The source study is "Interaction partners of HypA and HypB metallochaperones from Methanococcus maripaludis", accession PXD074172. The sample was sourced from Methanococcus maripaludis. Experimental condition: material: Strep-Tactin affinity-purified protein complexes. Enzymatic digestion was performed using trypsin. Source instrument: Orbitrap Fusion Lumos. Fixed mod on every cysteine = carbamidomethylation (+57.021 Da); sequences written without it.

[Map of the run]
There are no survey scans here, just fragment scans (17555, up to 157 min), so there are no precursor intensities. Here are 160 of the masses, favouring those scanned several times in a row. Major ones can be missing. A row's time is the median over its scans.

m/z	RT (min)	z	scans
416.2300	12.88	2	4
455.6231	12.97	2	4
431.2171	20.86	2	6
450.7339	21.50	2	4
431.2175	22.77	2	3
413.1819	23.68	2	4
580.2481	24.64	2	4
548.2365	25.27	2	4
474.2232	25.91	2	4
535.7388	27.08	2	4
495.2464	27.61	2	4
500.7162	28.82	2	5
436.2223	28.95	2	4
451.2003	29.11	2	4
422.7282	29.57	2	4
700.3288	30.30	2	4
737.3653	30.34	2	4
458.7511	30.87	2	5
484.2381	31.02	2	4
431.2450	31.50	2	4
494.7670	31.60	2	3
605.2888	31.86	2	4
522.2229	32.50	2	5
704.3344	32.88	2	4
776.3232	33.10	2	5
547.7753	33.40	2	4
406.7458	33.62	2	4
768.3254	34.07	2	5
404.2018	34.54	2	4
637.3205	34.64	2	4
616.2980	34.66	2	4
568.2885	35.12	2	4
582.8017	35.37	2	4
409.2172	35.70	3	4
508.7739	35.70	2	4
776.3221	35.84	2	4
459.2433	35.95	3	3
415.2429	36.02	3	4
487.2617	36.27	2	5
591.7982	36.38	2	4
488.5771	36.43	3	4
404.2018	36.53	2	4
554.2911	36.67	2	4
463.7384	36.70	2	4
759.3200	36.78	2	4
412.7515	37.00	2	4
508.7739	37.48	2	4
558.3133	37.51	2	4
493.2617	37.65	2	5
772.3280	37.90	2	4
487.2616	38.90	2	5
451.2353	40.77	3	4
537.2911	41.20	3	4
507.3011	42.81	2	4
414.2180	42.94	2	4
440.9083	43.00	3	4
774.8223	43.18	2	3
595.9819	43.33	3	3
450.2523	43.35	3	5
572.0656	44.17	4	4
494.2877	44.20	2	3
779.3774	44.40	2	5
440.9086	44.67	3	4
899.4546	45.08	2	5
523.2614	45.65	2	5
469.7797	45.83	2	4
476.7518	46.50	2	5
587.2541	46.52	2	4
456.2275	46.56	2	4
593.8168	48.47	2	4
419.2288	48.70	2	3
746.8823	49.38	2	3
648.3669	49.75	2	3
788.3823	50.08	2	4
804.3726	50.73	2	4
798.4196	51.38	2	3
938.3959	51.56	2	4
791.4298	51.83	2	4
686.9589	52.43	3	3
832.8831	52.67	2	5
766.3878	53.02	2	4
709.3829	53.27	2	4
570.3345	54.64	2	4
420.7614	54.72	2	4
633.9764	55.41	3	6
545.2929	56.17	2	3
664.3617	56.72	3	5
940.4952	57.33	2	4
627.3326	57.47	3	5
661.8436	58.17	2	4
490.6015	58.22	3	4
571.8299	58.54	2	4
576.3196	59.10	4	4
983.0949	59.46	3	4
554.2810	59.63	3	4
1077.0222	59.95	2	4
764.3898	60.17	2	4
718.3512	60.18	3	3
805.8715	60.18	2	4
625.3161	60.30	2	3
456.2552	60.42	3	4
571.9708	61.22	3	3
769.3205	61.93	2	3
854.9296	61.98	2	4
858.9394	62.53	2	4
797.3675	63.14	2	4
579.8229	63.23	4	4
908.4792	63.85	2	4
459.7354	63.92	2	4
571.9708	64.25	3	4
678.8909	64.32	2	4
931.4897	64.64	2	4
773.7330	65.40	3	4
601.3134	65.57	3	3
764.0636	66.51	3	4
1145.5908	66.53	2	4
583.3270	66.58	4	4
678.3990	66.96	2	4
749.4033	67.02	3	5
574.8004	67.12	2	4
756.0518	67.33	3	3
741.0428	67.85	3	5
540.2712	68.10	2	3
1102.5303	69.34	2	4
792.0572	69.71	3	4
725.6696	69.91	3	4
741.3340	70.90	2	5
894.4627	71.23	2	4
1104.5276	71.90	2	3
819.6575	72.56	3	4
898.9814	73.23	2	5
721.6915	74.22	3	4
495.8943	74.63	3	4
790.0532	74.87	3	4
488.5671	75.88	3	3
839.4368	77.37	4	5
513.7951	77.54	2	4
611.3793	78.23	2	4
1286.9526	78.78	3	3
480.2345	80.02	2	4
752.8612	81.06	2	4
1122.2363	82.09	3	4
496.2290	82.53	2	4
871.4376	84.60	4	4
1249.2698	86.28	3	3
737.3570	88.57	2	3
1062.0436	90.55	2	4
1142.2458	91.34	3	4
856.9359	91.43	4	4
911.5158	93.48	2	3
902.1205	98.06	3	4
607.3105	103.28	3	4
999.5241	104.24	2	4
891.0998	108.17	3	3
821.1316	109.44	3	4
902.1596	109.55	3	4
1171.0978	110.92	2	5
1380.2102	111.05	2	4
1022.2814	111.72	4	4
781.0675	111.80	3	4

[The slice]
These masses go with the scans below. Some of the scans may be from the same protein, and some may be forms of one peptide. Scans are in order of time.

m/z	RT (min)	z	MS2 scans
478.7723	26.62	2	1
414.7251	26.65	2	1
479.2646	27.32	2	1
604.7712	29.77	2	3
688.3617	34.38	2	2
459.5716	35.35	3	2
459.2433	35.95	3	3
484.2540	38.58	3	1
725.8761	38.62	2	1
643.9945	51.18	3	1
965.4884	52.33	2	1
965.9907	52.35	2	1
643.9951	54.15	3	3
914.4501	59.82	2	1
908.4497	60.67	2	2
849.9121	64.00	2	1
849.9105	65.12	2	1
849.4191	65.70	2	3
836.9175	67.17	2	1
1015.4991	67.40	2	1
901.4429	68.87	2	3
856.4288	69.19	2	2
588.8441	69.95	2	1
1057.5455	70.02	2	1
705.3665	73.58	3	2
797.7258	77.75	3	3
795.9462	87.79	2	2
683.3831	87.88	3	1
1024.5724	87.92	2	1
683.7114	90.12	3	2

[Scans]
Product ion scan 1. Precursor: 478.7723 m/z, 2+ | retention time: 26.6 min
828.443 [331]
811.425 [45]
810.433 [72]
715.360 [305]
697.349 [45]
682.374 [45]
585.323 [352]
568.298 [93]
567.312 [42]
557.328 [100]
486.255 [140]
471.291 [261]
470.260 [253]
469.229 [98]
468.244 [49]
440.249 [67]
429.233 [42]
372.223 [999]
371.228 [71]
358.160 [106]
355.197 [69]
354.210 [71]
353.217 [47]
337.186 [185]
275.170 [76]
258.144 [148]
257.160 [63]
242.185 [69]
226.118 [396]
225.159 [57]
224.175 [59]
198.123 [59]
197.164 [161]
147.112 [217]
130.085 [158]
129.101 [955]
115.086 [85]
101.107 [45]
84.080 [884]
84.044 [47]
Ranked matches:
* KLEDVPQK, 99%
Protein: H(2)/formate:CoB-CoM heterodisulfide,ferredoxin reductase subunit A (hdrA, Q6LWL2)
What each peak is: [(372.223, "y3"), (129.101, "y1-H2O"), (84.080, "immonium K-NH3"), (226.118, "int(PQ)"), (585.323, "b5"), (828.443, "y7"), (715.360, "y6"), (471.291, "y4"), (470.260, "precursor-NH3^2"), (147.112, "y1"), (130.085, "y1-NH3"), (258.144, "y2-NH3"), (486.255, "b4"), (358.160, "int(LED)"), (557.328, "a5"), (469.229, "b4-NH3"), (568.298, "b5-NH3"), (275.170, "y2"), (810.433, "b7"), (354.210, "y3-H2O"), (371.228, "b3"), (242.185, "b2"), (355.197, "y3-NH3"), (257.160, "y2-H2O"), (224.175, "b2-H2O"), (198.123, "int(PQ-CO)"), (225.159, "b2-NH3"), (468.244, "b4-H2O"), (84.044, "immonium E-H2O"), (353.217, "b3-H2O"), (697.349, "y6-H2O"), (811.425, "y7-NH3"), (101.107, "a1"), (682.374, "b6"), (567.312, "b5-H2O")]

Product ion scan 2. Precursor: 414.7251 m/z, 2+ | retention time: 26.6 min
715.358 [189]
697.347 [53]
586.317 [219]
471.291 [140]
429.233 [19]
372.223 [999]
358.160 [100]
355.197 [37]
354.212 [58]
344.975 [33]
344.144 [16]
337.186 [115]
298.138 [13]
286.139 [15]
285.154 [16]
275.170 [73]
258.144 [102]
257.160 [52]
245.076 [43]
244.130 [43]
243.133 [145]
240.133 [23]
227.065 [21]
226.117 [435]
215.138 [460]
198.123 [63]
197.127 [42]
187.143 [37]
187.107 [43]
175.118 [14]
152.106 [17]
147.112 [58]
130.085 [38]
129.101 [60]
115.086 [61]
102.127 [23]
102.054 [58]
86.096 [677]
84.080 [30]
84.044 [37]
Compared with scan 1, this peptide measures about 128.09 Da lighter. Recurring here: scan 1's y1, y2, y3, y4 and y6. Shifted by that mass: scan 1's b3 to 243.133 (b2 here), b4 to 358.160 (b3 here).
Ranked matches:
* LEDVPQK, 99%
Protein: H(2)/formate:CoB-CoM heterodisulfide,ferredoxin reductase subunit A (hdrA, Q6LWL2)
What each peak is: [(372.223, "y3"), (86.096, "immonium L/I"), (215.138, "a2"), (226.117, "int(PQ)"), (586.317, "y5"), (715.358, "y6"), (243.133, "b2"), (471.291, "y4"), (258.144, "y2-NH3"), (358.160, "b3"), (275.170, "y2"), (198.123, "int(PQ-CO)"), (129.101, "y1-H2O"), (354.212, "y3-H2O"), (147.112, "y1"), (102.054, "immonium E"), (697.347, "y6-H2O"), (257.160, "y2-H2O"), (245.076, "int(ED)"), (197.127, "int(VP)"), (130.085, "y1-NH3"), (84.044, "immonium E-H2O"), (355.197, "y3-NH3"), (84.080, "immonium K-NH3"), (227.065, "int(ED-H2O)"), (344.144, "int(EDV)")]

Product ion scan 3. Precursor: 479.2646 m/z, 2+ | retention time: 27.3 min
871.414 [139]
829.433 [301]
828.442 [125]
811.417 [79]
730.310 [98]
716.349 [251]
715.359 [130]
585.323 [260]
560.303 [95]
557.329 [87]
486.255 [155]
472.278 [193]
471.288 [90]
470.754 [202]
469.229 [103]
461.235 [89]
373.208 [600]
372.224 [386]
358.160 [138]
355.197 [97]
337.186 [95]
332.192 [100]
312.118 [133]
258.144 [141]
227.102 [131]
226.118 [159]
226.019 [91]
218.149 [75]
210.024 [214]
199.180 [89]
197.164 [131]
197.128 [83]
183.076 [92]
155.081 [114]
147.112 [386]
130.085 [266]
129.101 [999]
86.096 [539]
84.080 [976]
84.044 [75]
Compared with scan 1, this peptide measures about 0.98 Da heavier. Recurring here: that scan's b4, b5 and y1. Shifted by that mass: that scan's b7 to 811.417, y3 to 373.208, y4 to 472.278, y6 to 716.349, y7 to 829.433.
Ranked matches:
* KLEDVPQ(deam)K, 98%
Protein: H(2)/formate:CoB-CoM heterodisulfide,ferredoxin reductase subunit A (hdrA, Q6LWL2)
What each peak is: [(129.101, "y1-H2O"), (84.080, "immonium K-NH3"), (373.208, "y3"), (86.096, "immonium L/I"), (147.112, "y1"), (829.433, "y7"), (130.085, "y1-NH3"), (585.323, "b5"), (716.349, "y6"), (470.754, "precursor-NH3^2"), (472.278, "y4"), (486.255, "b4"), (258.144, "y2-H2O"), (358.160, "int(LED)"), (469.229, "b4-NH3"), (355.197, "y3-H2O"), (557.329, "a5"), (811.417, "b7"), (84.044, "immonium E-H2O")]

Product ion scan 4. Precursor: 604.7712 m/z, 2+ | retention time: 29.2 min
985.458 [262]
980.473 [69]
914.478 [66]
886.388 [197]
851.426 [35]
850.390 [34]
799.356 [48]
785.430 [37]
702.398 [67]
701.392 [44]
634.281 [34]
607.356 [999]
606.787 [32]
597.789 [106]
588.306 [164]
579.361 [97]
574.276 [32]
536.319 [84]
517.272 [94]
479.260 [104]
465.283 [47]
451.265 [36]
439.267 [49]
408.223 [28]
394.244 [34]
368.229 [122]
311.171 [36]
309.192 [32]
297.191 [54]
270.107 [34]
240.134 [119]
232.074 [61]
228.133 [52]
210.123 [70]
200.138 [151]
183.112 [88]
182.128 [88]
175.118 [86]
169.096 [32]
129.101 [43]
Ranked matches:
* ACEM(ox)IAGGVER, 90%
Protein: H(2)/formate:CoB-CoM heterodisulfide,ferredoxin reductase subunit A (hdrA, Q6LWL2)
What each peak is: [(588.306, "y6"), (517.272, "y5"), (175.118, "y1"), (232.074, "b2"), (701.392, "y7")]

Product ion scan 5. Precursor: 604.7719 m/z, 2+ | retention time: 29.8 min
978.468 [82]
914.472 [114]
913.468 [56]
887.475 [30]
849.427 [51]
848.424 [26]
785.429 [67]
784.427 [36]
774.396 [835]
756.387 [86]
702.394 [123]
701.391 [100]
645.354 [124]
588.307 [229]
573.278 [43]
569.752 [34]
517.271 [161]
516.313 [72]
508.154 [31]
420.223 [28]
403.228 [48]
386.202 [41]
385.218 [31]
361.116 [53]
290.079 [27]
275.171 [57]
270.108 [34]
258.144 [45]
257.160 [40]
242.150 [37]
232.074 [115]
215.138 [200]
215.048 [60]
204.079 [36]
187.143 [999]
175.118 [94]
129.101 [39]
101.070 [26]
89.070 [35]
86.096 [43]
Same precursor as scan 4. Shared peaks include that scan's b2, y1, y5, y6 and y7.
Ranked matches:
* ACEM(ox)IAGGVER, 99%
Protein: H(2)/formate:CoB-CoM heterodisulfide,ferredoxin reductase subunit A (hdrA, Q6LWL2)
What each peak is: [(588.307, "y6"), (517.271, "y5"), (232.074, "b2"), (701.391, "y7"), (175.118, "y1"), (913.468, "y9-CH4SO"), (361.116, "b3"), (403.228, "y3"), (86.096, "immonium L/I"), (386.202, "y3-NH3"), (242.150, "int(IAG)"), (784.427, "y8-CH4SO"), (204.079, "a2"), (508.154, "b4"), (385.218, "y3-H2O"), (848.424, "y8")]

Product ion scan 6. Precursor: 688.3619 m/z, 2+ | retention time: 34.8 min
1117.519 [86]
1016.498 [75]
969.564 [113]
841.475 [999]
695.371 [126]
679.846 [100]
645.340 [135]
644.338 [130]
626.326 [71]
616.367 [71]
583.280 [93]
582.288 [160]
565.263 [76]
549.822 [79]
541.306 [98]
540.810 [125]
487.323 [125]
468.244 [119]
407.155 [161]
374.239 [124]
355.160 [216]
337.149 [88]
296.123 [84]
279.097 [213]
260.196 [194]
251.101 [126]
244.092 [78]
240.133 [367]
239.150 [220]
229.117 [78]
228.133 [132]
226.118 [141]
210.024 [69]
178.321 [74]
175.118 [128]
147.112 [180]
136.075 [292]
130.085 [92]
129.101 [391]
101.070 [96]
Ranked matches:
* YDQKPQELNIK, 99%
Protein: H(2)/formate:CoB-CoM heterodisulfide,ferredoxin reductase subunit A (hdrA, Q6LWL2)
What each peak is: [(841.475, "y7"), (129.101, "y1-H2O"), (136.075, "immonium Y"), (355.160, "int(PQE)"), (279.097, "b2"), (260.196, "y2"), (147.112, "y1"), (407.155, "b3"), (582.288, "int(PQELN)"), (226.118, "int(PQ)"), (228.133, "int(LN)"), (251.101, "a2"), (695.371, "int(PQELNI)"), (540.810, "y9-NH3^2"), (487.323, "y4"), (374.239, "y3"), (468.244, "int(PQEL)"), (969.564, "y8"), (679.846, "precursor-NH3^2"), (101.070, "immonium Q"), (130.085, "y1-NH3"), (337.149, "int(PQE-H2O)"), (244.092, "int(DQ)"), (616.367, "y5")]

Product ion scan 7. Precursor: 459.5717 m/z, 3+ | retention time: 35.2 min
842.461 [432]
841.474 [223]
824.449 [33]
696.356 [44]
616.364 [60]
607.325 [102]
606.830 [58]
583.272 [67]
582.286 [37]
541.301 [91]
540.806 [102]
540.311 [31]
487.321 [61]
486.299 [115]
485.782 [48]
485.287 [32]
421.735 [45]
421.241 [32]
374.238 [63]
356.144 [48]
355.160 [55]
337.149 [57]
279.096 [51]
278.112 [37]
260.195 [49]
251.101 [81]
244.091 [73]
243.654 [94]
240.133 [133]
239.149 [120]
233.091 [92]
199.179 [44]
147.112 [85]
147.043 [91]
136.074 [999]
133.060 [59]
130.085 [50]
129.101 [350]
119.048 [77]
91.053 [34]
Relative to scan 6, this peptide measures about 0.98 Da heavier. The peaks in common include that scan's b2, y1, y2, y3, y4, y5 and y7.
Ranked matches:
* YDQ(deam)KPQELNIK, 70%
* YDQKPQ(deam)ELNIK, 25%
Protein: H(2)/formate:CoB-CoM heterodisulfide,ferredoxin reductase subunit A (hdrA, Q6LWL2)
What each peak is (top candidate): [(136.074, "immonium Y"), (129.101, "y1-H2O"), (841.474, "y7"), (540.806, "y9-H2O^2"), (607.325, "y10^2"), (541.301, "y9-NH3^2"), (147.112, "y1"), (251.101, "a2"), (374.238, "y3"), (487.321, "y4"), (616.364, "y5"), (337.149, "int(PQE-H2O)"), (355.160, "int(PQE)"), (279.096, "b2"), (130.085, "y1-NH3"), (260.195, "y2"), (582.286, "int(PQELN)"), (824.449, "y7-NH3"), (421.241, "y7^2"), (485.287, "y8^2")]

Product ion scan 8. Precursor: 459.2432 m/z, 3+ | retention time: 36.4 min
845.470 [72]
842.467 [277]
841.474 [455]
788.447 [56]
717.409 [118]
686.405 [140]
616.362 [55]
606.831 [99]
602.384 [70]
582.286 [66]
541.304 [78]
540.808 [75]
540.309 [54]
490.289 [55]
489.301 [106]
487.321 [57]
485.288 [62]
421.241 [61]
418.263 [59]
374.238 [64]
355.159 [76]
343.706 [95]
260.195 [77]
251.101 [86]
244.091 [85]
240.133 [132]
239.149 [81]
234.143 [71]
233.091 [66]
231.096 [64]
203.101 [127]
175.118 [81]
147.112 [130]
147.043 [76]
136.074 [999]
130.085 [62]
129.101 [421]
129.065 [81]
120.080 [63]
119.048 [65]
Same neutral mass as scan 6, in a different charge state, but 2 min later. The peaks in common include that scan's y1, y2, y3, y4, y5 and y7.
Ranked matches:
* YDQKPQELNIK, 99%
Protein: H(2)/formate:CoB-CoM heterodisulfide,ferredoxin reductase subunit A (hdrA, Q6LWL2)
What each peak is: [(136.074, "immonium Y"), (841.474, "y7"), (129.101, "y1-H2O"), (147.112, "y1"), (606.831, "y10^2"), (251.101, "a2"), (244.091, "int(DQ)"), (260.195, "y2"), (355.159, "int(PQE)"), (540.808, "y9-NH3^2"), (582.286, "int(PQELN)"), (374.238, "y3"), (130.085, "y1-NH3"), (485.288, "y8^2"), (421.241, "y7^2"), (487.321, "y4"), (616.362, "y5"), (540.309, "y9-H2O^2")]

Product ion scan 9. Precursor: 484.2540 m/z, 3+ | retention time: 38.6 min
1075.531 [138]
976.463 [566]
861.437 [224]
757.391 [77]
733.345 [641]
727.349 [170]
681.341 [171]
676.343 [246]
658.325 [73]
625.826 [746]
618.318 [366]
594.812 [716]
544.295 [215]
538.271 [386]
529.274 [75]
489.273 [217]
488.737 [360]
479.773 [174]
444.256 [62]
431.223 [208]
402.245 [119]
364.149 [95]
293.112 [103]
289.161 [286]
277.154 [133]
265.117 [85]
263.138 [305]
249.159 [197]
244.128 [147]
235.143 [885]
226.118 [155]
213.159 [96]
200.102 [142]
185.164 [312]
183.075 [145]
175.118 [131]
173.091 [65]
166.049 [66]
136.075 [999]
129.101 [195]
Ranked matches:
* VYLVDKDESIGGR, 99%
Protein: H(2)/formate:CoB-CoM heterodisulfide,ferredoxin reductase subunit A (hdrA, Q6LWL2)
What each peak is: [(136.075, "immonium Y"), (235.143, "a2"), (594.812, "y11^2"), (733.345, "y7"), (976.463, "y9"), (538.271, "y10^2"), (618.318, "y6"), (488.737, "y9^2"), (185.164, "int(LV-CO)"), (263.138, "b2"), (289.161, "y3"), (676.343, "y12^2"), (861.437, "y8"), (489.273, "y5"), (431.223, "y8^2"), (249.159, "int(YL-CO)"), (244.128, "int(DK)"), (1075.531, "y10"), (277.154, "int(YL)"), (175.118, "y1"), (402.245, "y4"), (213.159, "int(LV)")]

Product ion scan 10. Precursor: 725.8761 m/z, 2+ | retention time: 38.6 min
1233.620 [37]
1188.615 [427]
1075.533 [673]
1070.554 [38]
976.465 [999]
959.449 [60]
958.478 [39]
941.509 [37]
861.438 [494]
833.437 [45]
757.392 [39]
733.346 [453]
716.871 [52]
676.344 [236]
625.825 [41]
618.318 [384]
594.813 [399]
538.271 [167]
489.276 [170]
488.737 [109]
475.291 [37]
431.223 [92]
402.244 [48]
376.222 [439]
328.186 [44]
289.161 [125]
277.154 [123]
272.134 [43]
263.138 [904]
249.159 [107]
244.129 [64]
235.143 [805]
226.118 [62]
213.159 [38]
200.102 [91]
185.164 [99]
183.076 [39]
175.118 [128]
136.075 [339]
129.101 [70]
The same neutral mass as scan 9, at another charge and at about the same time. Recurring here: scan 9's y8, y8^2, y9, y9^2, y10, y10^2, y11^2 and y12^2.
Ranked matches:
* VYLVDKDESIGGR, 99%
Protein: H(2)/formate:CoB-CoM heterodisulfide,ferredoxin reductase subunit A (hdrA, Q6LWL2)
What each peak is: [(976.465, "y9"), (263.138, "b2"), (235.143, "a2"), (1075.533, "y10"), (861.438, "y8"), (733.346, "y7"), (376.222, "b3"), (1188.615, "y11"), (594.813, "y11^2"), (618.318, "y6"), (136.075, "immonium Y"), (676.344, "y12^2"), (489.276, "y5"), (538.271, "y10^2"), (175.118, "y1"), (289.161, "y3"), (277.154, "int(YL)"), (488.737, "y9^2"), (249.159, "int(YL-CO)"), (185.164, "int(LV-CO)"), (431.223, "y8^2"), (244.129, "int(DK)"), (716.871, "precursor-H2O^2"), (402.244, "y4"), (833.437, "b7"), (328.186, "int(LVD)"), (272.134, "y3-NH3"), (213.159, "int(LV)"), (475.291, "b4")]

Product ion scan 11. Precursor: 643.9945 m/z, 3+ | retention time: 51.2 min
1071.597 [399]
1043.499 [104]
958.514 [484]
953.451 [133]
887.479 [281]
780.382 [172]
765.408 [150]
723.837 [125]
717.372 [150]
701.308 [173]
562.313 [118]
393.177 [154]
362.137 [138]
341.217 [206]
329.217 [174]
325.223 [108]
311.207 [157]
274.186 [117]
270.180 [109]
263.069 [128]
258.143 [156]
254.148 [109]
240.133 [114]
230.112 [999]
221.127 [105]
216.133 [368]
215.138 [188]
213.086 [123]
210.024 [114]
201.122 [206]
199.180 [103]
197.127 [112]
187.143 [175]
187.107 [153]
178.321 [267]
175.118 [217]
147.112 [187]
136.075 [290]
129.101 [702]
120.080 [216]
Ranked matches:
* VGTIITATGYDEFDATKK, 90%
Protein: H(2)/formate:CoB-CoM heterodisulfide,ferredoxin reductase subunit A (hdrA, Q6LWL2)
What each peak is: [(230.112, "int(ATG)"), (129.101, "a2"), (136.075, "immonium Y"), (120.080, "immonium F"), (147.112, "y1"), (780.382, "y14^2"), (258.143, "b3"), (393.177, "int(ATGY)"), (953.451, "y8"), (723.837, "y13^2"), (562.313, "y5"), (240.133, "b3-H2O")]

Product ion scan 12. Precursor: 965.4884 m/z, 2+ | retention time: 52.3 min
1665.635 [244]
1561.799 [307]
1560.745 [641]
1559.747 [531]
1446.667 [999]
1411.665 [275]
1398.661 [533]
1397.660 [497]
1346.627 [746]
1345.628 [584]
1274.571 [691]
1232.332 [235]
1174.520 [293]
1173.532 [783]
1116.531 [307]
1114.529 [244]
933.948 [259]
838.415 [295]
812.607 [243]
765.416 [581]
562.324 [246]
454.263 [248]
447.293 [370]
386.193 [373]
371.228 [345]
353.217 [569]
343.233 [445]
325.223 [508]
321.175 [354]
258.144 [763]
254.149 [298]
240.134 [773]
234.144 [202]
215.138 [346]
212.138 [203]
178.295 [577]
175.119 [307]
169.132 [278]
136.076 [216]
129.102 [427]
Ranked matches:
* VGTIITATGYDEFDATKK, 99%
Protein: H(2)/formate:CoB-CoM heterodisulfide,ferredoxin reductase subunit A (hdrA, Q6LWL2)
What each peak is: [(1446.667, "y13"), (1173.532, "y10"), (240.134, "b3-H2O"), (258.144, "b3"), (1346.627, "y12+i"), (1274.571, "y11"), (1560.745, "y14+i"), (1345.628, "y12"), (353.217, "b4-H2O"), (1559.747, "y14"), (343.233, "a4"), (129.102, "a2"), (447.293, "y4"), (215.138, "int(TI)"), (371.228, "b4"), (1116.531, "y9"), (838.415, "y7"), (562.324, "y5"), (136.076, "immonium Y")]

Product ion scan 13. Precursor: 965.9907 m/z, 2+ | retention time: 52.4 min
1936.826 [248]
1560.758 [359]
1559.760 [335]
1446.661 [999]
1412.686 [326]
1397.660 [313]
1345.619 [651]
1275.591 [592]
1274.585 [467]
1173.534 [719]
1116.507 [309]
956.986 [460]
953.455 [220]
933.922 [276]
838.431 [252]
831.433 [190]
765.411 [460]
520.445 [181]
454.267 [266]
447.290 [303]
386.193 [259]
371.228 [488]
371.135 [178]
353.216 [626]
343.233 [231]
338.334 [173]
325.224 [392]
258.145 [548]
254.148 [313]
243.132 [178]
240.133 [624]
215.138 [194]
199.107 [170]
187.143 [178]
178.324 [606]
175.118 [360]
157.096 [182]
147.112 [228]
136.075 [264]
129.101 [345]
Ranked matches:
* VGTIITATGYDEFDATKK isolated at M+1, 99%
Protein: H(2)/formate:CoB-CoM heterodisulfide,ferredoxin reductase subunit A (hdrA, Q6LWL2)
What each peak is: [(1446.661, "y13"), (1173.534, "y10"), (1345.619, "y12"), (353.216, "b4-H2O"), (240.133, "b3-H2O"), (1275.591, "y11+i"), (258.145, "b3"), (371.228, "b4"), (1274.585, "y11"), (956.986, "precursor-NH3^2"), (1560.758, "y14+i"), (129.101, "a2"), (1559.760, "y14"), (1116.507, "y9"), (447.290, "y4"), (136.075, "immonium Y"), (838.431, "y7"), (343.233, "a4"), (147.112, "y1"), (953.455, "y8"), (215.138, "int(TI)"), (157.096, "b2"), (187.143, "int(TI-CO)")]

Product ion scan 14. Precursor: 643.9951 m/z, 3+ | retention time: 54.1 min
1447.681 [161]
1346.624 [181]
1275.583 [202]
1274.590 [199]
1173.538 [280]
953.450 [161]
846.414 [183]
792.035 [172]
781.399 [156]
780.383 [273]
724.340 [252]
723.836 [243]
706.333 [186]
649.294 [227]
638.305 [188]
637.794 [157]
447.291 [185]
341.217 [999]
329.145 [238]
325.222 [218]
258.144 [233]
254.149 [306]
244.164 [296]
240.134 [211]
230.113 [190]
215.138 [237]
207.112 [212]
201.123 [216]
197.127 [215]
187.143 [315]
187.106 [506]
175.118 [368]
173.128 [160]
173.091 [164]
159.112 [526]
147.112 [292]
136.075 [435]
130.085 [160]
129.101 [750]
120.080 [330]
Same neutral mass as scan 12, in a different charge state, but 2 min later. Shared peaks include that scan's b3, y4, y10 and y11.
Ranked matches:
* VGTIITATGYDEFDATKK, 90%
Protein: H(2)/formate:CoB-CoM heterodisulfide,ferredoxin reductase subunit A (hdrA, Q6LWL2)
What each peak is: [(129.101, "a2"), (136.075, "immonium Y"), (120.080, "immonium F"), (147.112, "y1"), (1173.538, "y10"), (780.383, "y14^2"), (724.340, "y13^2+i"), (723.836, "y13^2"), (258.144, "b3"), (240.134, "b3-H2O"), (1275.583, "y11+i"), (1274.590, "y11"), (230.113, "int(ATG)"), (447.291, "y4"), (953.450, "y8"), (130.085, "y1-NH3"), (637.794, "y11^2")]

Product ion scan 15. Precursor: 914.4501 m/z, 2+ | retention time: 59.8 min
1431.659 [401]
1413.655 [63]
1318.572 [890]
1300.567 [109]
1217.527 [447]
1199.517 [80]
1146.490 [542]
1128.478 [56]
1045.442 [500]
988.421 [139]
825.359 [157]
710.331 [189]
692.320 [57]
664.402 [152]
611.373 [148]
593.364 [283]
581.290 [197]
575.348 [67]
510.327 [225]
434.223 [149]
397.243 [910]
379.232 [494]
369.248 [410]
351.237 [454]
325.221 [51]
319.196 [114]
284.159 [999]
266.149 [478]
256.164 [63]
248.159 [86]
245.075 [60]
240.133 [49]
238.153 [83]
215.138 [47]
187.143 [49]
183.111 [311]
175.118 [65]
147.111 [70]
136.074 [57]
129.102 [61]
Ranked matches:
* (+26)-VGTIITATGYDEFDATK, 85%
* something else, 15%
Protein: H(2)/formate:CoB-CoM heterodisulfide,ferredoxin reductase subunit A (hdrA, Q6LWL2)
What each peak is: [(284.159, "b3"), (397.243, "b4"), (1318.572, "y12"), (1146.490, "y10"), (1045.442, "y9"), (379.232, "b4-H2O"), (266.149, "b3-H2O"), (1217.527, "y11"), (369.248, "a4"), (1431.659, "y13"), (183.111, "b2"), (593.364, "b6-H2O"), (510.327, "b5"), (581.290, "y5"), (710.331, "y6"), (825.359, "y7"), (664.402, "b7-H2O"), (434.223, "y4"), (611.373, "b6"), (988.421, "y8"), (319.196, "y3"), (1300.567, "y12-H2O"), (248.159, "y2"), (1199.517, "y11-H2O"), (147.111, "y1"), (256.164, "a3"), (1413.655, "y13-H2O"), (129.102, "y1-H2O"), (245.075, "int(DE)"), (692.320, "y6-H2O"), (136.074, "immonium Y"), (1128.478, "y10-H2O"), (187.143, "int(TI-CO)"), (215.138, "int(TI)")]

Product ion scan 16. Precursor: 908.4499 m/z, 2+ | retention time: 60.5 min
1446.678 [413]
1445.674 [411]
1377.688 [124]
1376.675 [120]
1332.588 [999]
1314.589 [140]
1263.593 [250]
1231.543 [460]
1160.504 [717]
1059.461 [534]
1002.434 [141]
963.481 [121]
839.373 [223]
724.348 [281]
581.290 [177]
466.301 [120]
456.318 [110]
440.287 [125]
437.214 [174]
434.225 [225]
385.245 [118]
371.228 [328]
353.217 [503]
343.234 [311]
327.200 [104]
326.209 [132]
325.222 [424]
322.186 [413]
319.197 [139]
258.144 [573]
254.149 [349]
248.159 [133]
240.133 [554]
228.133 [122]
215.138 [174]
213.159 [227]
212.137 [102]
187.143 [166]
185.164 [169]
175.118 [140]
Relative to scan 15, the neutral mass is about 12.00 Da lighter. Recurring here: scan 15's y2, y3, y4 and y5.
Ranked matches:
* VGTIITATGYDE(me)FDATK, 90%
Protein: H(2)/formate:CoB-CoM heterodisulfide,ferredoxin reductase subunit A (hdrA, Q6LWL2)
What each peak is: [(1332.588, "y12"), (1160.504, "y10"), (258.144, "b3"), (240.133, "b3-H2O"), (1059.461, "y9"), (353.217, "b4-H2O"), (1231.543, "y11"), (1446.678, "y13+i"), (1445.674, "y13"), (371.228, "b4"), (343.234, "a4"), (724.348, "y6"), (434.225, "y4"), (839.373, "y7"), (581.290, "y5"), (215.138, "int(TI)"), (187.143, "int(TI-CO)"), (1002.434, "y8"), (1314.589, "y12-H2O"), (319.197, "y3"), (248.159, "y2"), (466.301, "b5-H2O"), (385.245, "int(GTII)")]

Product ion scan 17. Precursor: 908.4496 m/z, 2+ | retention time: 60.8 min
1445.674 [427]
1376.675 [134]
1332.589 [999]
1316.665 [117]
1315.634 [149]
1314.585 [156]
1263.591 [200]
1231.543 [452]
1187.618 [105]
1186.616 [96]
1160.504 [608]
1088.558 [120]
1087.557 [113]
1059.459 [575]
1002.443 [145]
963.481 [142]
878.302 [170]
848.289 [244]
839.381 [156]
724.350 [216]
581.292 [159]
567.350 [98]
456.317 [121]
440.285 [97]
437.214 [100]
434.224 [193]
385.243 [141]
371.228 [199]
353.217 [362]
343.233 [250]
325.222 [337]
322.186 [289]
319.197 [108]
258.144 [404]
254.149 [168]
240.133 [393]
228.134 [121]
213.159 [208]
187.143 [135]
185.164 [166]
The same precursor as scan 16 and at about the same time. Recurring here: that scan's y6, y7, y8, y9, y10, y11, y12 and y13.
Ranked matches:
* VGTIITATGYDE(me)FDATK, 90%
Protein: H(2)/formate:CoB-CoM heterodisulfide,ferredoxin reductase subunit A (hdrA, Q6LWL2)
What each peak is: [(1332.589, "y12"), (1160.504, "y10"), (1059.459, "y9"), (1231.543, "y11"), (1445.674, "y13"), (258.144, "b3"), (240.133, "b3-H2O"), (353.217, "b4-H2O"), (343.233, "a4"), (724.350, "y6"), (371.228, "b4"), (434.224, "y4"), (581.292, "y5"), (839.381, "y7"), (1314.585, "y12-H2O"), (1002.443, "y8"), (385.243, "int(GTII)"), (319.197, "y3"), (567.350, "b6-H2O")]

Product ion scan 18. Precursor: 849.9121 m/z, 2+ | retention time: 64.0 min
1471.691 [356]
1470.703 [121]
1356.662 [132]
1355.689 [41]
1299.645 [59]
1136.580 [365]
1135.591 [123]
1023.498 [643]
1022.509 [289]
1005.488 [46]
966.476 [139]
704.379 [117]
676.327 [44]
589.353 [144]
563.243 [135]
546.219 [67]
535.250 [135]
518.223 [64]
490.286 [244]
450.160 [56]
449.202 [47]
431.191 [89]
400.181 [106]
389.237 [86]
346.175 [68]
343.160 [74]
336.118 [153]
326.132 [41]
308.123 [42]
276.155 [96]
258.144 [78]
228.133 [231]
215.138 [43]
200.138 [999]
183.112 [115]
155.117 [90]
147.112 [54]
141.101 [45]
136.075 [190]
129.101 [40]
Ranked matches:
* NIDGYIGN(deam)FDVTLEK, 95%
Protein: H(2)/formate:CoB-CoM heterodisulfide,ferredoxin reductase subunit A (hdrA, Q6LWL2)
What each peak is: [(200.138, "a2"), (1023.498, "y9"), (1136.580, "y10"), (1471.691, "y13"), (490.286, "y4"), (228.133, "b2"), (136.075, "immonium Y"), (336.118, "int(DGY)"), (589.353, "y5"), (966.476, "y8"), (563.243, "b5"), (535.250, "a5"), (1356.662, "y12"), (704.379, "y6"), (400.181, "b4"), (276.155, "y2"), (389.237, "y3"), (258.144, "y2-H2O"), (343.160, "b3"), (546.219, "b5-NH3"), (1299.645, "y11"), (147.112, "y1"), (449.202, "int(IDGY)"), (1005.488, "y9-H2O"), (676.327, "b6"), (215.138, "int(TL)"), (326.132, "b3-NH3"), (129.101, "y1-H2O")]

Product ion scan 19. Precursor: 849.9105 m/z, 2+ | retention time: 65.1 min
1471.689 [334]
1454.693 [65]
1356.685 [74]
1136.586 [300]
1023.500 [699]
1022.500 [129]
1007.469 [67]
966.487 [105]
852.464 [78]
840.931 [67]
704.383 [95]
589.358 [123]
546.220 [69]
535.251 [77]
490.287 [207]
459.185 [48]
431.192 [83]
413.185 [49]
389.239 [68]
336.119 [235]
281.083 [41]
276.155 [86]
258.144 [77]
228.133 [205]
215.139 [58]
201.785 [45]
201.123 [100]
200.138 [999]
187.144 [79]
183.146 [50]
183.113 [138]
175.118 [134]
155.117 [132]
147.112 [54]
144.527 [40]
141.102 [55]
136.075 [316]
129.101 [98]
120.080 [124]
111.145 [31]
The same precursor as scan 18. Shared peaks include that scan's y4, y5, y6, y8, y9, y10, y12 and y13.
Ranked matches:
* NIDGYIGN(deam)FDVTLEK, 95%
Protein: H(2)/formate:CoB-CoM heterodisulfide,ferredoxin reductase subunit A (hdrA, Q6LWL2)
What each peak is: [(200.138, "a2"), (1023.500, "y9"), (1471.689, "y13"), (136.075, "immonium Y"), (1136.586, "y10"), (336.119, "int(DGY)"), (490.287, "y4"), (228.133, "b2"), (183.113, "int(VT-H2O)"), (120.080, "immonium F"), (589.358, "y5"), (966.487, "y8"), (201.123, "int(VT)"), (129.101, "y1-H2O"), (704.383, "y6"), (276.155, "y2"), (187.144, "int(TL-CO)"), (258.144, "y2-H2O"), (1356.685, "y12"), (546.220, "b5-NH3"), (389.239, "y3"), (1454.693, "y13-NH3"), (215.139, "int(TL)"), (147.112, "y1")]

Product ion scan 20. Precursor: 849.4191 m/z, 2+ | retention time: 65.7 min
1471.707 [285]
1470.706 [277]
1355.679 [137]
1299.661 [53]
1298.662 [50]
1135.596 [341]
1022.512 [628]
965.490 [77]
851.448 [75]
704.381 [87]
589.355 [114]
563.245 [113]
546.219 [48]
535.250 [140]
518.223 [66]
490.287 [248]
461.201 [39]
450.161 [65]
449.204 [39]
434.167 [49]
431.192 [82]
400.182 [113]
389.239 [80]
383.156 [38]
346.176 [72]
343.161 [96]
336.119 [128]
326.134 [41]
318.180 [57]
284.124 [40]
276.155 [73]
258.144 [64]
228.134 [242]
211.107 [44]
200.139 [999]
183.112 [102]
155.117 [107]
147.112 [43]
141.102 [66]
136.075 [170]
Against scan 19, the neutral mass is about 0.98 Da lighter. Shared peaks include that scan's b2, y1, y2, y3, y4, y5 and y6. Shifted by that mass: that scan's y8 to 965.490, y9 to 1022.512, y10 to 1135.596, y12 to 1355.679, y13 to 1470.706.
Ranked matches:
* NIDGYIGNFDVTLEK, 99%
Protein: H(2)/formate:CoB-CoM heterodisulfide,ferredoxin reductase subunit A (hdrA, Q6LWL2)
What each peak is: [(200.139, "a2"), (1022.512, "y9"), (1135.596, "y10"), (1471.707, "y13+i"), (1470.706, "y13"), (490.287, "y4"), (228.134, "b2"), (136.075, "immonium Y"), (535.250, "a5"), (1355.679, "y12"), (336.119, "int(DGY)"), (589.355, "y5"), (400.182, "b4"), (563.245, "b5"), (343.161, "b3"), (704.381, "y6"), (389.239, "y3"), (965.490, "y8"), (851.448, "y7"), (276.155, "y2"), (258.144, "y2-H2O"), (1299.661, "y11+i"), (1298.662, "y11"), (434.167, "int(GNFD)"), (546.219, "b5-NH3"), (211.107, "b2-NH3"), (147.112, "y1"), (326.134, "b3-NH3"), (449.204, "int(IDGY)"), (383.156, "b4-NH3")]

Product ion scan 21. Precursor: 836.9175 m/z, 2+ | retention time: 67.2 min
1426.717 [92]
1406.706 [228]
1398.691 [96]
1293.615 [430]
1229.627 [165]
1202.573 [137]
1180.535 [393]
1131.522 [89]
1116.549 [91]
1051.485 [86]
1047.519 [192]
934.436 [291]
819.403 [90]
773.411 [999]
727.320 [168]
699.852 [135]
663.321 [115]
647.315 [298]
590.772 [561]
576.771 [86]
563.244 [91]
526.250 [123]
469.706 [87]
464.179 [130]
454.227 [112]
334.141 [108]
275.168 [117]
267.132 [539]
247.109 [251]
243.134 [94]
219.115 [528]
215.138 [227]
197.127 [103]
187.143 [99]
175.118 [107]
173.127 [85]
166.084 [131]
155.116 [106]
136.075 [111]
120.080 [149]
Ranked matches:
* M(ox)VSAANHPNIELITF, 99%
Protein: H(2)/formate:CoB-CoM heterodisulfide,ferredoxin reductase subunit A (hdrA, Q6LWL2)
What each peak is: [(590.772, "b11^2"), (267.132, "y2"), (219.115, "a2"), (1293.615, "b12"), (1180.535, "b11"), (647.315, "b12^2"), (247.109, "b2"), (1406.706, "b13"), (215.138, "int(IT)"), (727.320, "b7"), (1229.627, "b12-CH4SO"), (120.080, "immonium F"), (166.084, "y1"), (526.250, "b10^2"), (663.321, "b7-CH4SO"), (454.227, "int(PNIE)"), (334.141, "b3"), (197.127, "int(IT-H2O)"), (187.143, "int(IT-CO)"), (243.134, "int(IE)"), (1426.717, "y13"), (469.706, "b9^2"), (1051.485, "b10")]

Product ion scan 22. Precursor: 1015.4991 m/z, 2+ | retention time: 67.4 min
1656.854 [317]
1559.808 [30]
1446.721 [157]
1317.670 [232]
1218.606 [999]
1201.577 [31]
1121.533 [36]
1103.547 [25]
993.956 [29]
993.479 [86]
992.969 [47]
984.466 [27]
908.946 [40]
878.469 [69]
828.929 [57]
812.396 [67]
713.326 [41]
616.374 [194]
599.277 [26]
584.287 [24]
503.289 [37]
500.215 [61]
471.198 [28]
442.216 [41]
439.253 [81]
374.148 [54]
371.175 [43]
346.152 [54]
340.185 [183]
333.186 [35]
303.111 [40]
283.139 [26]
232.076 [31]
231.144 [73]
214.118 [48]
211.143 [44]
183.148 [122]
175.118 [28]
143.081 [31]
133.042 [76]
Ranked matches:
* AAACPIEVPNEFDLGLGTR, 99%
Protein: H(2)/formate:CoB-CoM heterodisulfide,ferredoxin reductase subunit A (hdrA, Q6LWL2)
What each peak is: [(1218.606, "y11"), (1656.854, "y15"), (1317.670, "y12"), (616.374, "y6"), (340.185, "int(PIE)"), (1446.721, "y13"), (183.148, "int(PI-CO)"), (439.253, "int(PIEV)"), (133.042, "immonium C(cam)"), (878.469, "y8"), (812.396, "b8"), (500.215, "int(CPIE)"), (828.929, "y15^2"), (346.152, "a4"), (374.148, "b4"), (214.118, "b3"), (211.143, "int(PI)"), (371.175, "int(CPI)"), (713.326, "b7"), (908.946, "y16^2"), (303.111, "int(AAC)"), (503.289, "y5"), (333.186, "y3"), (1201.577, "y11-NH3"), (143.081, "b2"), (232.076, "int(AC)"), (1559.808, "y14"), (175.118, "y1"), (471.198, "b5"), (1103.547, "y10-H2O"), (584.287, "b6")]

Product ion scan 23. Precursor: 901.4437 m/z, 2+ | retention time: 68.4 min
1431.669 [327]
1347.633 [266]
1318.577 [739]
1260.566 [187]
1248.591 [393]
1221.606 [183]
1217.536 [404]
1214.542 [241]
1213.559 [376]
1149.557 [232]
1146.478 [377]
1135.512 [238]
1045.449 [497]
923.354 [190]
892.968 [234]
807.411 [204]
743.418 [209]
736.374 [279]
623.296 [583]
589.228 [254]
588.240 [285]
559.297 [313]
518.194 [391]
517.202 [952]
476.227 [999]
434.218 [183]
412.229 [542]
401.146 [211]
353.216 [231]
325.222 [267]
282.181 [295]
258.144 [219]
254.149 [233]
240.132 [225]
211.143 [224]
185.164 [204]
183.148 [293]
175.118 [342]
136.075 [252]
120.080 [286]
Compared with scan 17, this peptide measures about 14.01 Da lighter. Recurring here: scan 17's b3 and y4. Moved by the same mass: scan 17's y9 to 1045.449, y10 to 1146.478, y11 to 1217.536, y12 to 1318.577, y13 to 1431.669.
Ranked matches:
* VGTIITATGYDEFDATK, 99%
Protein: H(2)/formate:CoB-CoM heterodisulfide,ferredoxin reductase subunit A (hdrA, Q6LWL2)
What each peak is: [(1318.577, "y12"), (1045.449, "y9"), (1217.536, "y11"), (1146.478, "y10"), (1431.669, "y13"), (120.080, "immonium F"), (136.075, "immonium Y"), (353.216, "b4-H2O"), (240.132, "b3-H2O"), (258.144, "b3"), (1221.606, "b12"), (434.218, "y4")]

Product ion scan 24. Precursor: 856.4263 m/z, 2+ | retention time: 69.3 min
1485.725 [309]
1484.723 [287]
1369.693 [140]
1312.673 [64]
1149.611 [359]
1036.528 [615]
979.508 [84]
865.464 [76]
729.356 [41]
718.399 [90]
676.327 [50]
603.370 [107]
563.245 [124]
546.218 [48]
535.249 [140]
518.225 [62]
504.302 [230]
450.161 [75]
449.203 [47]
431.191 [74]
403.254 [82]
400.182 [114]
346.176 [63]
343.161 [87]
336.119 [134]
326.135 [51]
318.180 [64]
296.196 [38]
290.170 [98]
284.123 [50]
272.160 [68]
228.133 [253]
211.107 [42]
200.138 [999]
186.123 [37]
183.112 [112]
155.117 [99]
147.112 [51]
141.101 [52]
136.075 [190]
Relative to scan 20, the neutral mass is about 14.01 Da heavier. Shared peaks include that scan's b2, b3, b4, b5 and y1. Moved by the same mass: scan 20's y2 to 290.170, y3 to 403.254, y4 to 504.302, y5 to 603.370, y6 to 718.399.
Ranked matches:
* NIDGYIGNFDVTLE(me)K, 90%
Protein: H(2)/formate:CoB-CoM heterodisulfide,ferredoxin reductase subunit A (hdrA, Q6LWL2)
What each peak is: [(200.138, "a2"), (1036.528, "y9"), (1149.611, "y10"), (1485.725, "y13+i"), (1484.723, "y13"), (228.133, "b2"), (504.302, "y4"), (136.075, "immonium Y"), (535.249, "a5"), (1369.693, "y12"), (336.119, "int(DGY)"), (563.245, "b5"), (400.182, "b4"), (603.370, "y5"), (290.170, "y2"), (718.399, "y6"), (343.161, "b3"), (979.508, "y8"), (403.254, "y3"), (865.464, "y7"), (272.160, "y2-H2O"), (1312.673, "y11"), (147.112, "y1"), (326.135, "b3-NH3"), (676.327, "b6"), (546.218, "b5-NH3"), (449.203, "int(IDGY)"), (211.107, "b2-NH3")]

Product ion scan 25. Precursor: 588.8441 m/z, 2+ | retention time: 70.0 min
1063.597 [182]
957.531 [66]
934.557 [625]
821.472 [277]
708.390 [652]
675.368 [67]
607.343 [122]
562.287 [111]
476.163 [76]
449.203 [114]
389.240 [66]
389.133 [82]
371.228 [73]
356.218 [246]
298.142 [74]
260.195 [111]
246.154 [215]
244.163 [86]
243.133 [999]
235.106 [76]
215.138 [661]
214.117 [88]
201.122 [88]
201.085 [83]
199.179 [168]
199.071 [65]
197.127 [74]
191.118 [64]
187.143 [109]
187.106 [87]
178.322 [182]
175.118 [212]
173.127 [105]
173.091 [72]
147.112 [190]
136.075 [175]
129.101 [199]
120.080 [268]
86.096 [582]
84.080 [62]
Ranked matches:
* IELITFAEIK, 99%
Protein: H(2)/formate:CoB-CoM heterodisulfide,ferredoxin reductase subunit A (hdrA, Q6LWL2)
What each peak is: [(243.133, "b2"), (215.138, "a2"), (708.390, "y6"), (934.557, "y8"), (86.096, "immonium L/I"), (821.472, "y7"), (120.080, "immonium F"), (356.218, "b3"), (129.101, "y1-H2O"), (147.112, "y1"), (1063.597, "y9"), (607.343, "y5"), (449.203, "int(TFAE)"), (260.195, "y2"), (201.085, "int(AE)"), (371.228, "y3-H2O"), (173.091, "int(AE-CO)"), (389.240, "y3"), (84.080, "immonium K-NH3")]

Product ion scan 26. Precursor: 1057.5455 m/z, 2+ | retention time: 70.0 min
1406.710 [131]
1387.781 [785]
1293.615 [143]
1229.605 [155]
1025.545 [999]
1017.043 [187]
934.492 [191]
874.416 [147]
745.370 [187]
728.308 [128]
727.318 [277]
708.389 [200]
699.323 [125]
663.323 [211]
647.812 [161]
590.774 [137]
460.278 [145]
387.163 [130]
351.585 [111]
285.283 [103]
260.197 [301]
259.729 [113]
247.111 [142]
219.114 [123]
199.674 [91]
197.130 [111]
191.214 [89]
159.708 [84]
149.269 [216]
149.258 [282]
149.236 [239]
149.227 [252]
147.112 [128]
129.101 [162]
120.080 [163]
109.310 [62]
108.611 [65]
Relative to scan 21, the neutral mass is about 441.26 Da heavier. The peaks in common include scan 21's b2, b7, b11^2, b12 and b13. Moved by the same mass: that scan's y2 to 708.389 (y6 here).
Ranked matches:
* M(ox)VSAANHPNIELITFAEIK, 90%
Protein: H(2)/formate:CoB-CoM heterodisulfide,ferredoxin reductase subunit A (hdrA, Q6LWL2)
What each peak is: [(1025.545, "precursor-CH4SO^2"), (1387.781, "y12"), (260.197, "y2"), (727.318, "b7"), (663.323, "b7-CH4SO"), (708.389, "y6"), (934.492, "y17^2"), (745.370, "b14-H2O^2"), (120.080, "immonium F"), (129.101, "y1-H2O"), (874.416, "b9-CH4SO"), (460.278, "y4"), (1293.615, "b12"), (247.111, "b2"), (590.774, "b11^2"), (1406.710, "b13"), (387.163, "b4-H2O"), (147.112, "y1"), (699.323, "a7"), (219.114, "a2")]

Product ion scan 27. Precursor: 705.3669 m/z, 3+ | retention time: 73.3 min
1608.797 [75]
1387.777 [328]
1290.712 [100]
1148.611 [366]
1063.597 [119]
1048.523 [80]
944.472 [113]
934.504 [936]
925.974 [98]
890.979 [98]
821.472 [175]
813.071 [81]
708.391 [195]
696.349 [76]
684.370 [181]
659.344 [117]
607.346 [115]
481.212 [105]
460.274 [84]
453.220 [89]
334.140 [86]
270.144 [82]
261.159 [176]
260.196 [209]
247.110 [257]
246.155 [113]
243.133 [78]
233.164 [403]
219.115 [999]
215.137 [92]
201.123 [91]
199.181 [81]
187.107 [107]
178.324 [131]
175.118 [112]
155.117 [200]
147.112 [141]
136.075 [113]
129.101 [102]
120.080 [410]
The same neutral mass as scan 26, at another charge, but 3 min later. Recurring here: scan 26's b2, y1, y2, y4, y6 and y12.
Ranked matches:
* M(ox)VSAANHPNIELITFAEIK, 99%
Protein: H(2)/formate:CoB-CoM heterodisulfide,ferredoxin reductase subunit A (hdrA, Q6LWL2)
What each peak is: [(219.115, "a2"), (120.080, "immonium F"), (1387.777, "y12"), (247.110, "b2"), (260.196, "y2"), (708.391, "y6"), (821.472, "y7"), (147.112, "y1"), (1063.597, "y9"), (607.346, "y5"), (187.107, "int(VS)"), (129.101, "y1-H2O"), (1290.712, "y11"), (890.979, "y16^2"), (925.974, "y17-NH3^2"), (215.137, "int(IT)"), (334.140, "b3"), (460.274, "y4"), (270.144, "b3-CH4SO"), (243.133, "int(IE)")]

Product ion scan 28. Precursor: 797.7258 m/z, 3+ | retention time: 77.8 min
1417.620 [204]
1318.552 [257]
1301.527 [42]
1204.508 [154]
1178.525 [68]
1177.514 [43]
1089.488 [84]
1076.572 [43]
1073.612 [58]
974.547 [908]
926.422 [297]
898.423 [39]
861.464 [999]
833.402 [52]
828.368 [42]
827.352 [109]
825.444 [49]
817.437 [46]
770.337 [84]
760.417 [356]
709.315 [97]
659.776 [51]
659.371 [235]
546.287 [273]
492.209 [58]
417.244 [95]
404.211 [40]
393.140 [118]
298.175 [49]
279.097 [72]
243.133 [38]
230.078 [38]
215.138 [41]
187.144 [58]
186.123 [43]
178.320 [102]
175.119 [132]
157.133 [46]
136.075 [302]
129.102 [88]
Ranked matches:
* KEEYGYGVYDNVITTLEVE(me)R, 85%
* something else, 15%
Protein: H(2)/formate:CoB-CoM heterodisulfide,ferredoxin reductase subunit A (hdrA, Q6LWL2)
What each peak is: [(861.464, "y7"), (974.547, "y8"), (760.417, "y6"), (136.075, "immonium Y"), (926.422, "b8"), (546.287, "y4"), (1318.552, "b11"), (659.371, "y5"), (1417.620, "b12"), (1204.508, "b10"), (175.119, "y1"), (393.140, "int(YDN)"), (827.352, "b7"), (709.315, "b12^2"), (417.244, "y3"), (770.337, "b6"), (1089.488, "b9"), (279.097, "int(YD)"), (187.144, "int(IT-CO)"), (492.209, "int(VYDN)"), (1073.612, "y9"), (659.776, "b11^2"), (1301.527, "b11-NH3"), (215.138, "int(IT)"), (898.423, "a8"), (243.133, "int(LE)"), (230.078, "int(DN)")]

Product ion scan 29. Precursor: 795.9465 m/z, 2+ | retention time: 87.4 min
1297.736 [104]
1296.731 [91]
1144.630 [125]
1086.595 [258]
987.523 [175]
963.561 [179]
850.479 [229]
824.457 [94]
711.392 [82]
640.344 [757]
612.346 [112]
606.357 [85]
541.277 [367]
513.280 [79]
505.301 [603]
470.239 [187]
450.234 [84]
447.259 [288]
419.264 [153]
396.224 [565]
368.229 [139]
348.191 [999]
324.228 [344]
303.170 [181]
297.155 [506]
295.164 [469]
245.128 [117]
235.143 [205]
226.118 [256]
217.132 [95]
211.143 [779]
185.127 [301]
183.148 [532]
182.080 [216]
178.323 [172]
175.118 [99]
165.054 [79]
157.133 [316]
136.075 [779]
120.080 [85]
Ranked matches:
* AIYVPFPQAVPLLY, 99%
Protein: H(2)/formate:CoB-CoM heterodisulfide,ferredoxin reductase subunit A (hdrA, Q6LWL2)
What each peak is: [(348.191, "b3"), (211.143, "int(PL)"), (136.075, "immonium Y"), (640.344, "int(PFPQAV)"), (505.301, "y4"), (396.224, "int(PQAV)"), (183.148, "int(PL-CO)"), (297.155, "int(PQA)"), (295.164, "y2"), (541.277, "int(PFPQA)"), (324.228, "int(PLL)"), (157.133, "a2"), (185.127, "b2"), (447.259, "b4"), (1086.595, "b10"), (226.118, "int(PQ)"), (182.080, "y1"), (470.239, "int(PFPQ)"), (987.523, "b9"), (419.264, "a4"), (1144.630, "y10"), (245.128, "int(PF)"), (1297.736, "b12+i"), (217.132, "int(PF-CO)"), (1296.731, "b12"), (120.080, "immonium F"), (606.357, "int(PQAVPL)")]

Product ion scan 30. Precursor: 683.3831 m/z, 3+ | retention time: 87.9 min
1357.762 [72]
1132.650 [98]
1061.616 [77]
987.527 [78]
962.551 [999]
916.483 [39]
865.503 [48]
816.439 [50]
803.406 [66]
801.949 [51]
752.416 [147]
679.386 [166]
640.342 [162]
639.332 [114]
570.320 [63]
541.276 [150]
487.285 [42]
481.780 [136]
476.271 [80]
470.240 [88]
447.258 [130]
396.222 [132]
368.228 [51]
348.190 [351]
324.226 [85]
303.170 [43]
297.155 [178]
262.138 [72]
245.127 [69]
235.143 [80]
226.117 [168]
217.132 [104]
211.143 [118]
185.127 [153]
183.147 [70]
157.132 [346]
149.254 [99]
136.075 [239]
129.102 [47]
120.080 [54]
Compared with scan 29, this peptide measures about 457.25 Da heavier. Recurring here: scan 29's b2, b3, b4 and b9. Moved by the same mass: that scan's y1 to 639.332 (y5 here), y2 to 752.416 (y6 here), y4 to 962.551 (y8 here).
Ranked matches:
* AIYVPFPQAVPLLYTIDK, 99%
Protein: H(2)/formate:CoB-CoM heterodisulfide,ferredoxin reductase subunit A (hdrA, Q6LWL2)
What each peak is: [(962.551, "y8"), (348.190, "b3"), (157.132, "a2"), (136.075, "immonium Y"), (297.155, "int(PQA)"), (226.117, "int(PQ)"), (679.386, "y12^2"), (640.342, "int(PFPQAV)"), (185.127, "b2"), (541.276, "int(PFPQA)"), (752.416, "y6"), (481.780, "y8^2"), (396.222, "int(PQAV)"), (447.258, "b4"), (211.143, "int(PL)"), (639.332, "y5"), (217.132, "int(PF-CO)"), (1132.650, "y10"), (470.240, "int(PFPQ)"), (324.226, "int(PLL)"), (476.271, "y4"), (987.527, "b9"), (1061.616, "y9"), (262.138, "y2"), (1357.762, "y12"), (183.147, "int(PL-CO)"), (245.127, "int(PF)"), (120.080, "immonium F"), (865.503, "y7"), (129.102, "y1-H2O"), (916.483, "b8")]

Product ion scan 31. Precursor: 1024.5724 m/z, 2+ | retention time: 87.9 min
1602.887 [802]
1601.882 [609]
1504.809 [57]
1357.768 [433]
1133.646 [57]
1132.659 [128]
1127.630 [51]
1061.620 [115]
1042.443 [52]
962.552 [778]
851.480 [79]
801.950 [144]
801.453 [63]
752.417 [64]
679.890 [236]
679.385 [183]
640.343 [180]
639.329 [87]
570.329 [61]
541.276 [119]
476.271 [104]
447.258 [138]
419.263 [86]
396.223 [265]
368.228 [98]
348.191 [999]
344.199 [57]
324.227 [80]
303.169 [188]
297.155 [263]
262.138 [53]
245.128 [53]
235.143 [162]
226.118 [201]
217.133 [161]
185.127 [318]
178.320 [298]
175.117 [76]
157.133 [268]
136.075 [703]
The same neutral mass as scan 30, in a different charge state and at about the same time. Shared peaks include scan 30's y4, y5, y6, y8, y9, y10, y12 and y12^2.
Ranked matches:
* AIYVPFPQAVPLLYTIDK, 99%
Protein: H(2)/formate:CoB-CoM heterodisulfide,ferredoxin reductase subunit A (hdrA, Q6LWL2)
What each peak is: [(348.191, "b3"), (1602.887, "y14+i"), (962.552, "y8"), (136.075, "immonium Y"), (1601.882, "y14"), (1357.768, "y12"), (185.127, "b2"), (157.133, "a2"), (396.223, "int(PQAV)"), (297.155, "int(PQA)"), (679.890, "y12^2+i"), (226.118, "int(PQ)"), (679.385, "y12^2"), (640.343, "int(PFPQAV)"), (217.133, "int(PF-CO)"), (447.258, "b4"), (1132.659, "y10"), (541.276, "int(PFPQA)"), (1061.620, "y9"), (476.271, "y4"), (639.329, "y5"), (419.263, "a4"), (324.227, "int(PLL)"), (752.417, "y6"), (801.453, "y14^2"), (245.128, "int(PF)"), (262.138, "y2")]

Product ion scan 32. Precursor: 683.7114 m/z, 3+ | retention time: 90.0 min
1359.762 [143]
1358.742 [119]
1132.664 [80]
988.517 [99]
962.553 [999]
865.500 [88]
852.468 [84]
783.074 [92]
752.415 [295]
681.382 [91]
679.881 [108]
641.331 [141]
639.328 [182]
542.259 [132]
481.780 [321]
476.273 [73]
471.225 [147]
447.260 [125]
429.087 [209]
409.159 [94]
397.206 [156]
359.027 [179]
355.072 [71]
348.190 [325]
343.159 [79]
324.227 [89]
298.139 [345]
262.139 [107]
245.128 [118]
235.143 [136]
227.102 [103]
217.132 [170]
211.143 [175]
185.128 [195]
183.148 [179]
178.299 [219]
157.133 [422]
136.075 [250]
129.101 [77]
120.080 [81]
Relative to scan 31, this peptide measures about 0.98 Da heavier. Shared peaks include that scan's b3, b4, y2, y4, y5, y6, y8 and y10. Shifted by that mass, divided by the ion's charge: scan 31's y12 to 1358.742, y12^2 to 679.881.
Ranked matches:
* AIYVPFPQ(deam)AVPLLYTIDK, 90%
Protein: H(2)/formate:CoB-CoM heterodisulfide,ferredoxin reductase subunit A (hdrA, Q6LWL2)
What each peak is: [(962.553, "y8"), (157.133, "a2"), (298.139, "int(PQ(deam)A)"), (348.190, "b3"), (481.780, "y8^2"), (752.415, "y6"), (136.075, "immonium Y"), (185.128, "b2"), (639.328, "y5"), (183.148, "int(PL-CO)"), (211.143, "int(PL)"), (217.132, "int(PF-CO)"), (397.206, "int(PQ(deam)AV)"), (471.225, "int(PFPQ(deam))"), (641.331, "int(PFPQ(deam)AV)"), (542.259, "int(PFPQ(deam)A)"), (447.260, "b4"), (1358.742, "y12"), (245.128, "int(PF)"), (679.881, "y12^2"), (262.139, "y2"), (227.102, "int(PQ(deam))"), (988.517, "b9"), (324.227, "int(PLL)"), (865.500, "y7"), (120.080, "immonium F"), (1132.664, "y10"), (129.101, "y1-H2O"), (476.273, "y4")]

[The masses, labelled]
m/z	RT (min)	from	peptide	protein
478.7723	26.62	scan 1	KLEDVPQK	hdrA
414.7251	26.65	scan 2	LEDVPQK	hdrA
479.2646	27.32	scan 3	KLEDVPQ(deam)K	hdrA
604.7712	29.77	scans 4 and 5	ACEM(ox)IAGGVER	hdrA
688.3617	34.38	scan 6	YDQKPQELNIK	hdrA
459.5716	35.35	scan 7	YDQ(deam)KPQELNIK (site uncertain)	hdrA
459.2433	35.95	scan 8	YDQKPQELNIK	hdrA
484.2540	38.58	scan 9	VYLVDKDESIGGR	hdrA
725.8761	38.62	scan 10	VYLVDKDESIGGR	hdrA
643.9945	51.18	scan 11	VGTIITATGYDEFDATKK	hdrA
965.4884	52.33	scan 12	VGTIITATGYDEFDATKK	hdrA
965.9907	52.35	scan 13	VGTIITATGYDEFDATKK isolated at M+1	hdrA
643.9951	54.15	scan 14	VGTIITATGYDEFDATKK	hdrA
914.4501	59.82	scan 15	(+26)-VGTIITATGYDEFDATK	hdrA
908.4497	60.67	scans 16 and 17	VGTIITATGYDE(me)FDATK	hdrA
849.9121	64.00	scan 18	NIDGYIGN(deam)FDVTLEK	hdrA
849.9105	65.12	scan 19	NIDGYIGN(deam)FDVTLEK	hdrA
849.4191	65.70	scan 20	NIDGYIGNFDVTLEK	hdrA
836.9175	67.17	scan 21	M(ox)VSAANHPNIELITF	hdrA
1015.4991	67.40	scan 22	AAACPIEVPNEFDLGLGTR	hdrA
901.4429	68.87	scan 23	VGTIITATGYDEFDATK	hdrA
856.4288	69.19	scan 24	NIDGYIGNFDVTLE(me)K	hdrA
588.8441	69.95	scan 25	IELITFAEIK	hdrA
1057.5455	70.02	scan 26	M(ox)VSAANHPNIELITFAEIK	hdrA
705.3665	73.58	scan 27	M(ox)VSAANHPNIELITFAEIK	hdrA
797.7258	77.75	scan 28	KEEYGYGVYDNVITTLEVE(me)R	hdrA
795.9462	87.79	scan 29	AIYVPFPQAVPLLY	hdrA
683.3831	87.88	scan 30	AIYVPFPQAVPLLYTIDK	hdrA
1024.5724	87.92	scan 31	AIYVPFPQAVPLLYTIDK	hdrA
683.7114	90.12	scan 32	AIYVPFPQ(deam)AVPLLYTIDK	hdrA

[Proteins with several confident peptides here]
- Scans 1, 2, 3, 4, 5, 6, 7, 8, 9, 10, 11, 12, 13, 14, 15, 16, 17, 18, 19, 20, 21, 22, 23, 24, 25, 26, 27, 28, 29, 30, 31 and 32: 15 peptides of H(2)/formate:CoB-CoM heterodisulfide,ferredoxin reductase subunit A (hdrA, Q6LWL2). These scans cover residues 118-128, 131-138, 169-181, 203-236, 253-271, 273-290 and 310-357 of its 658 residues.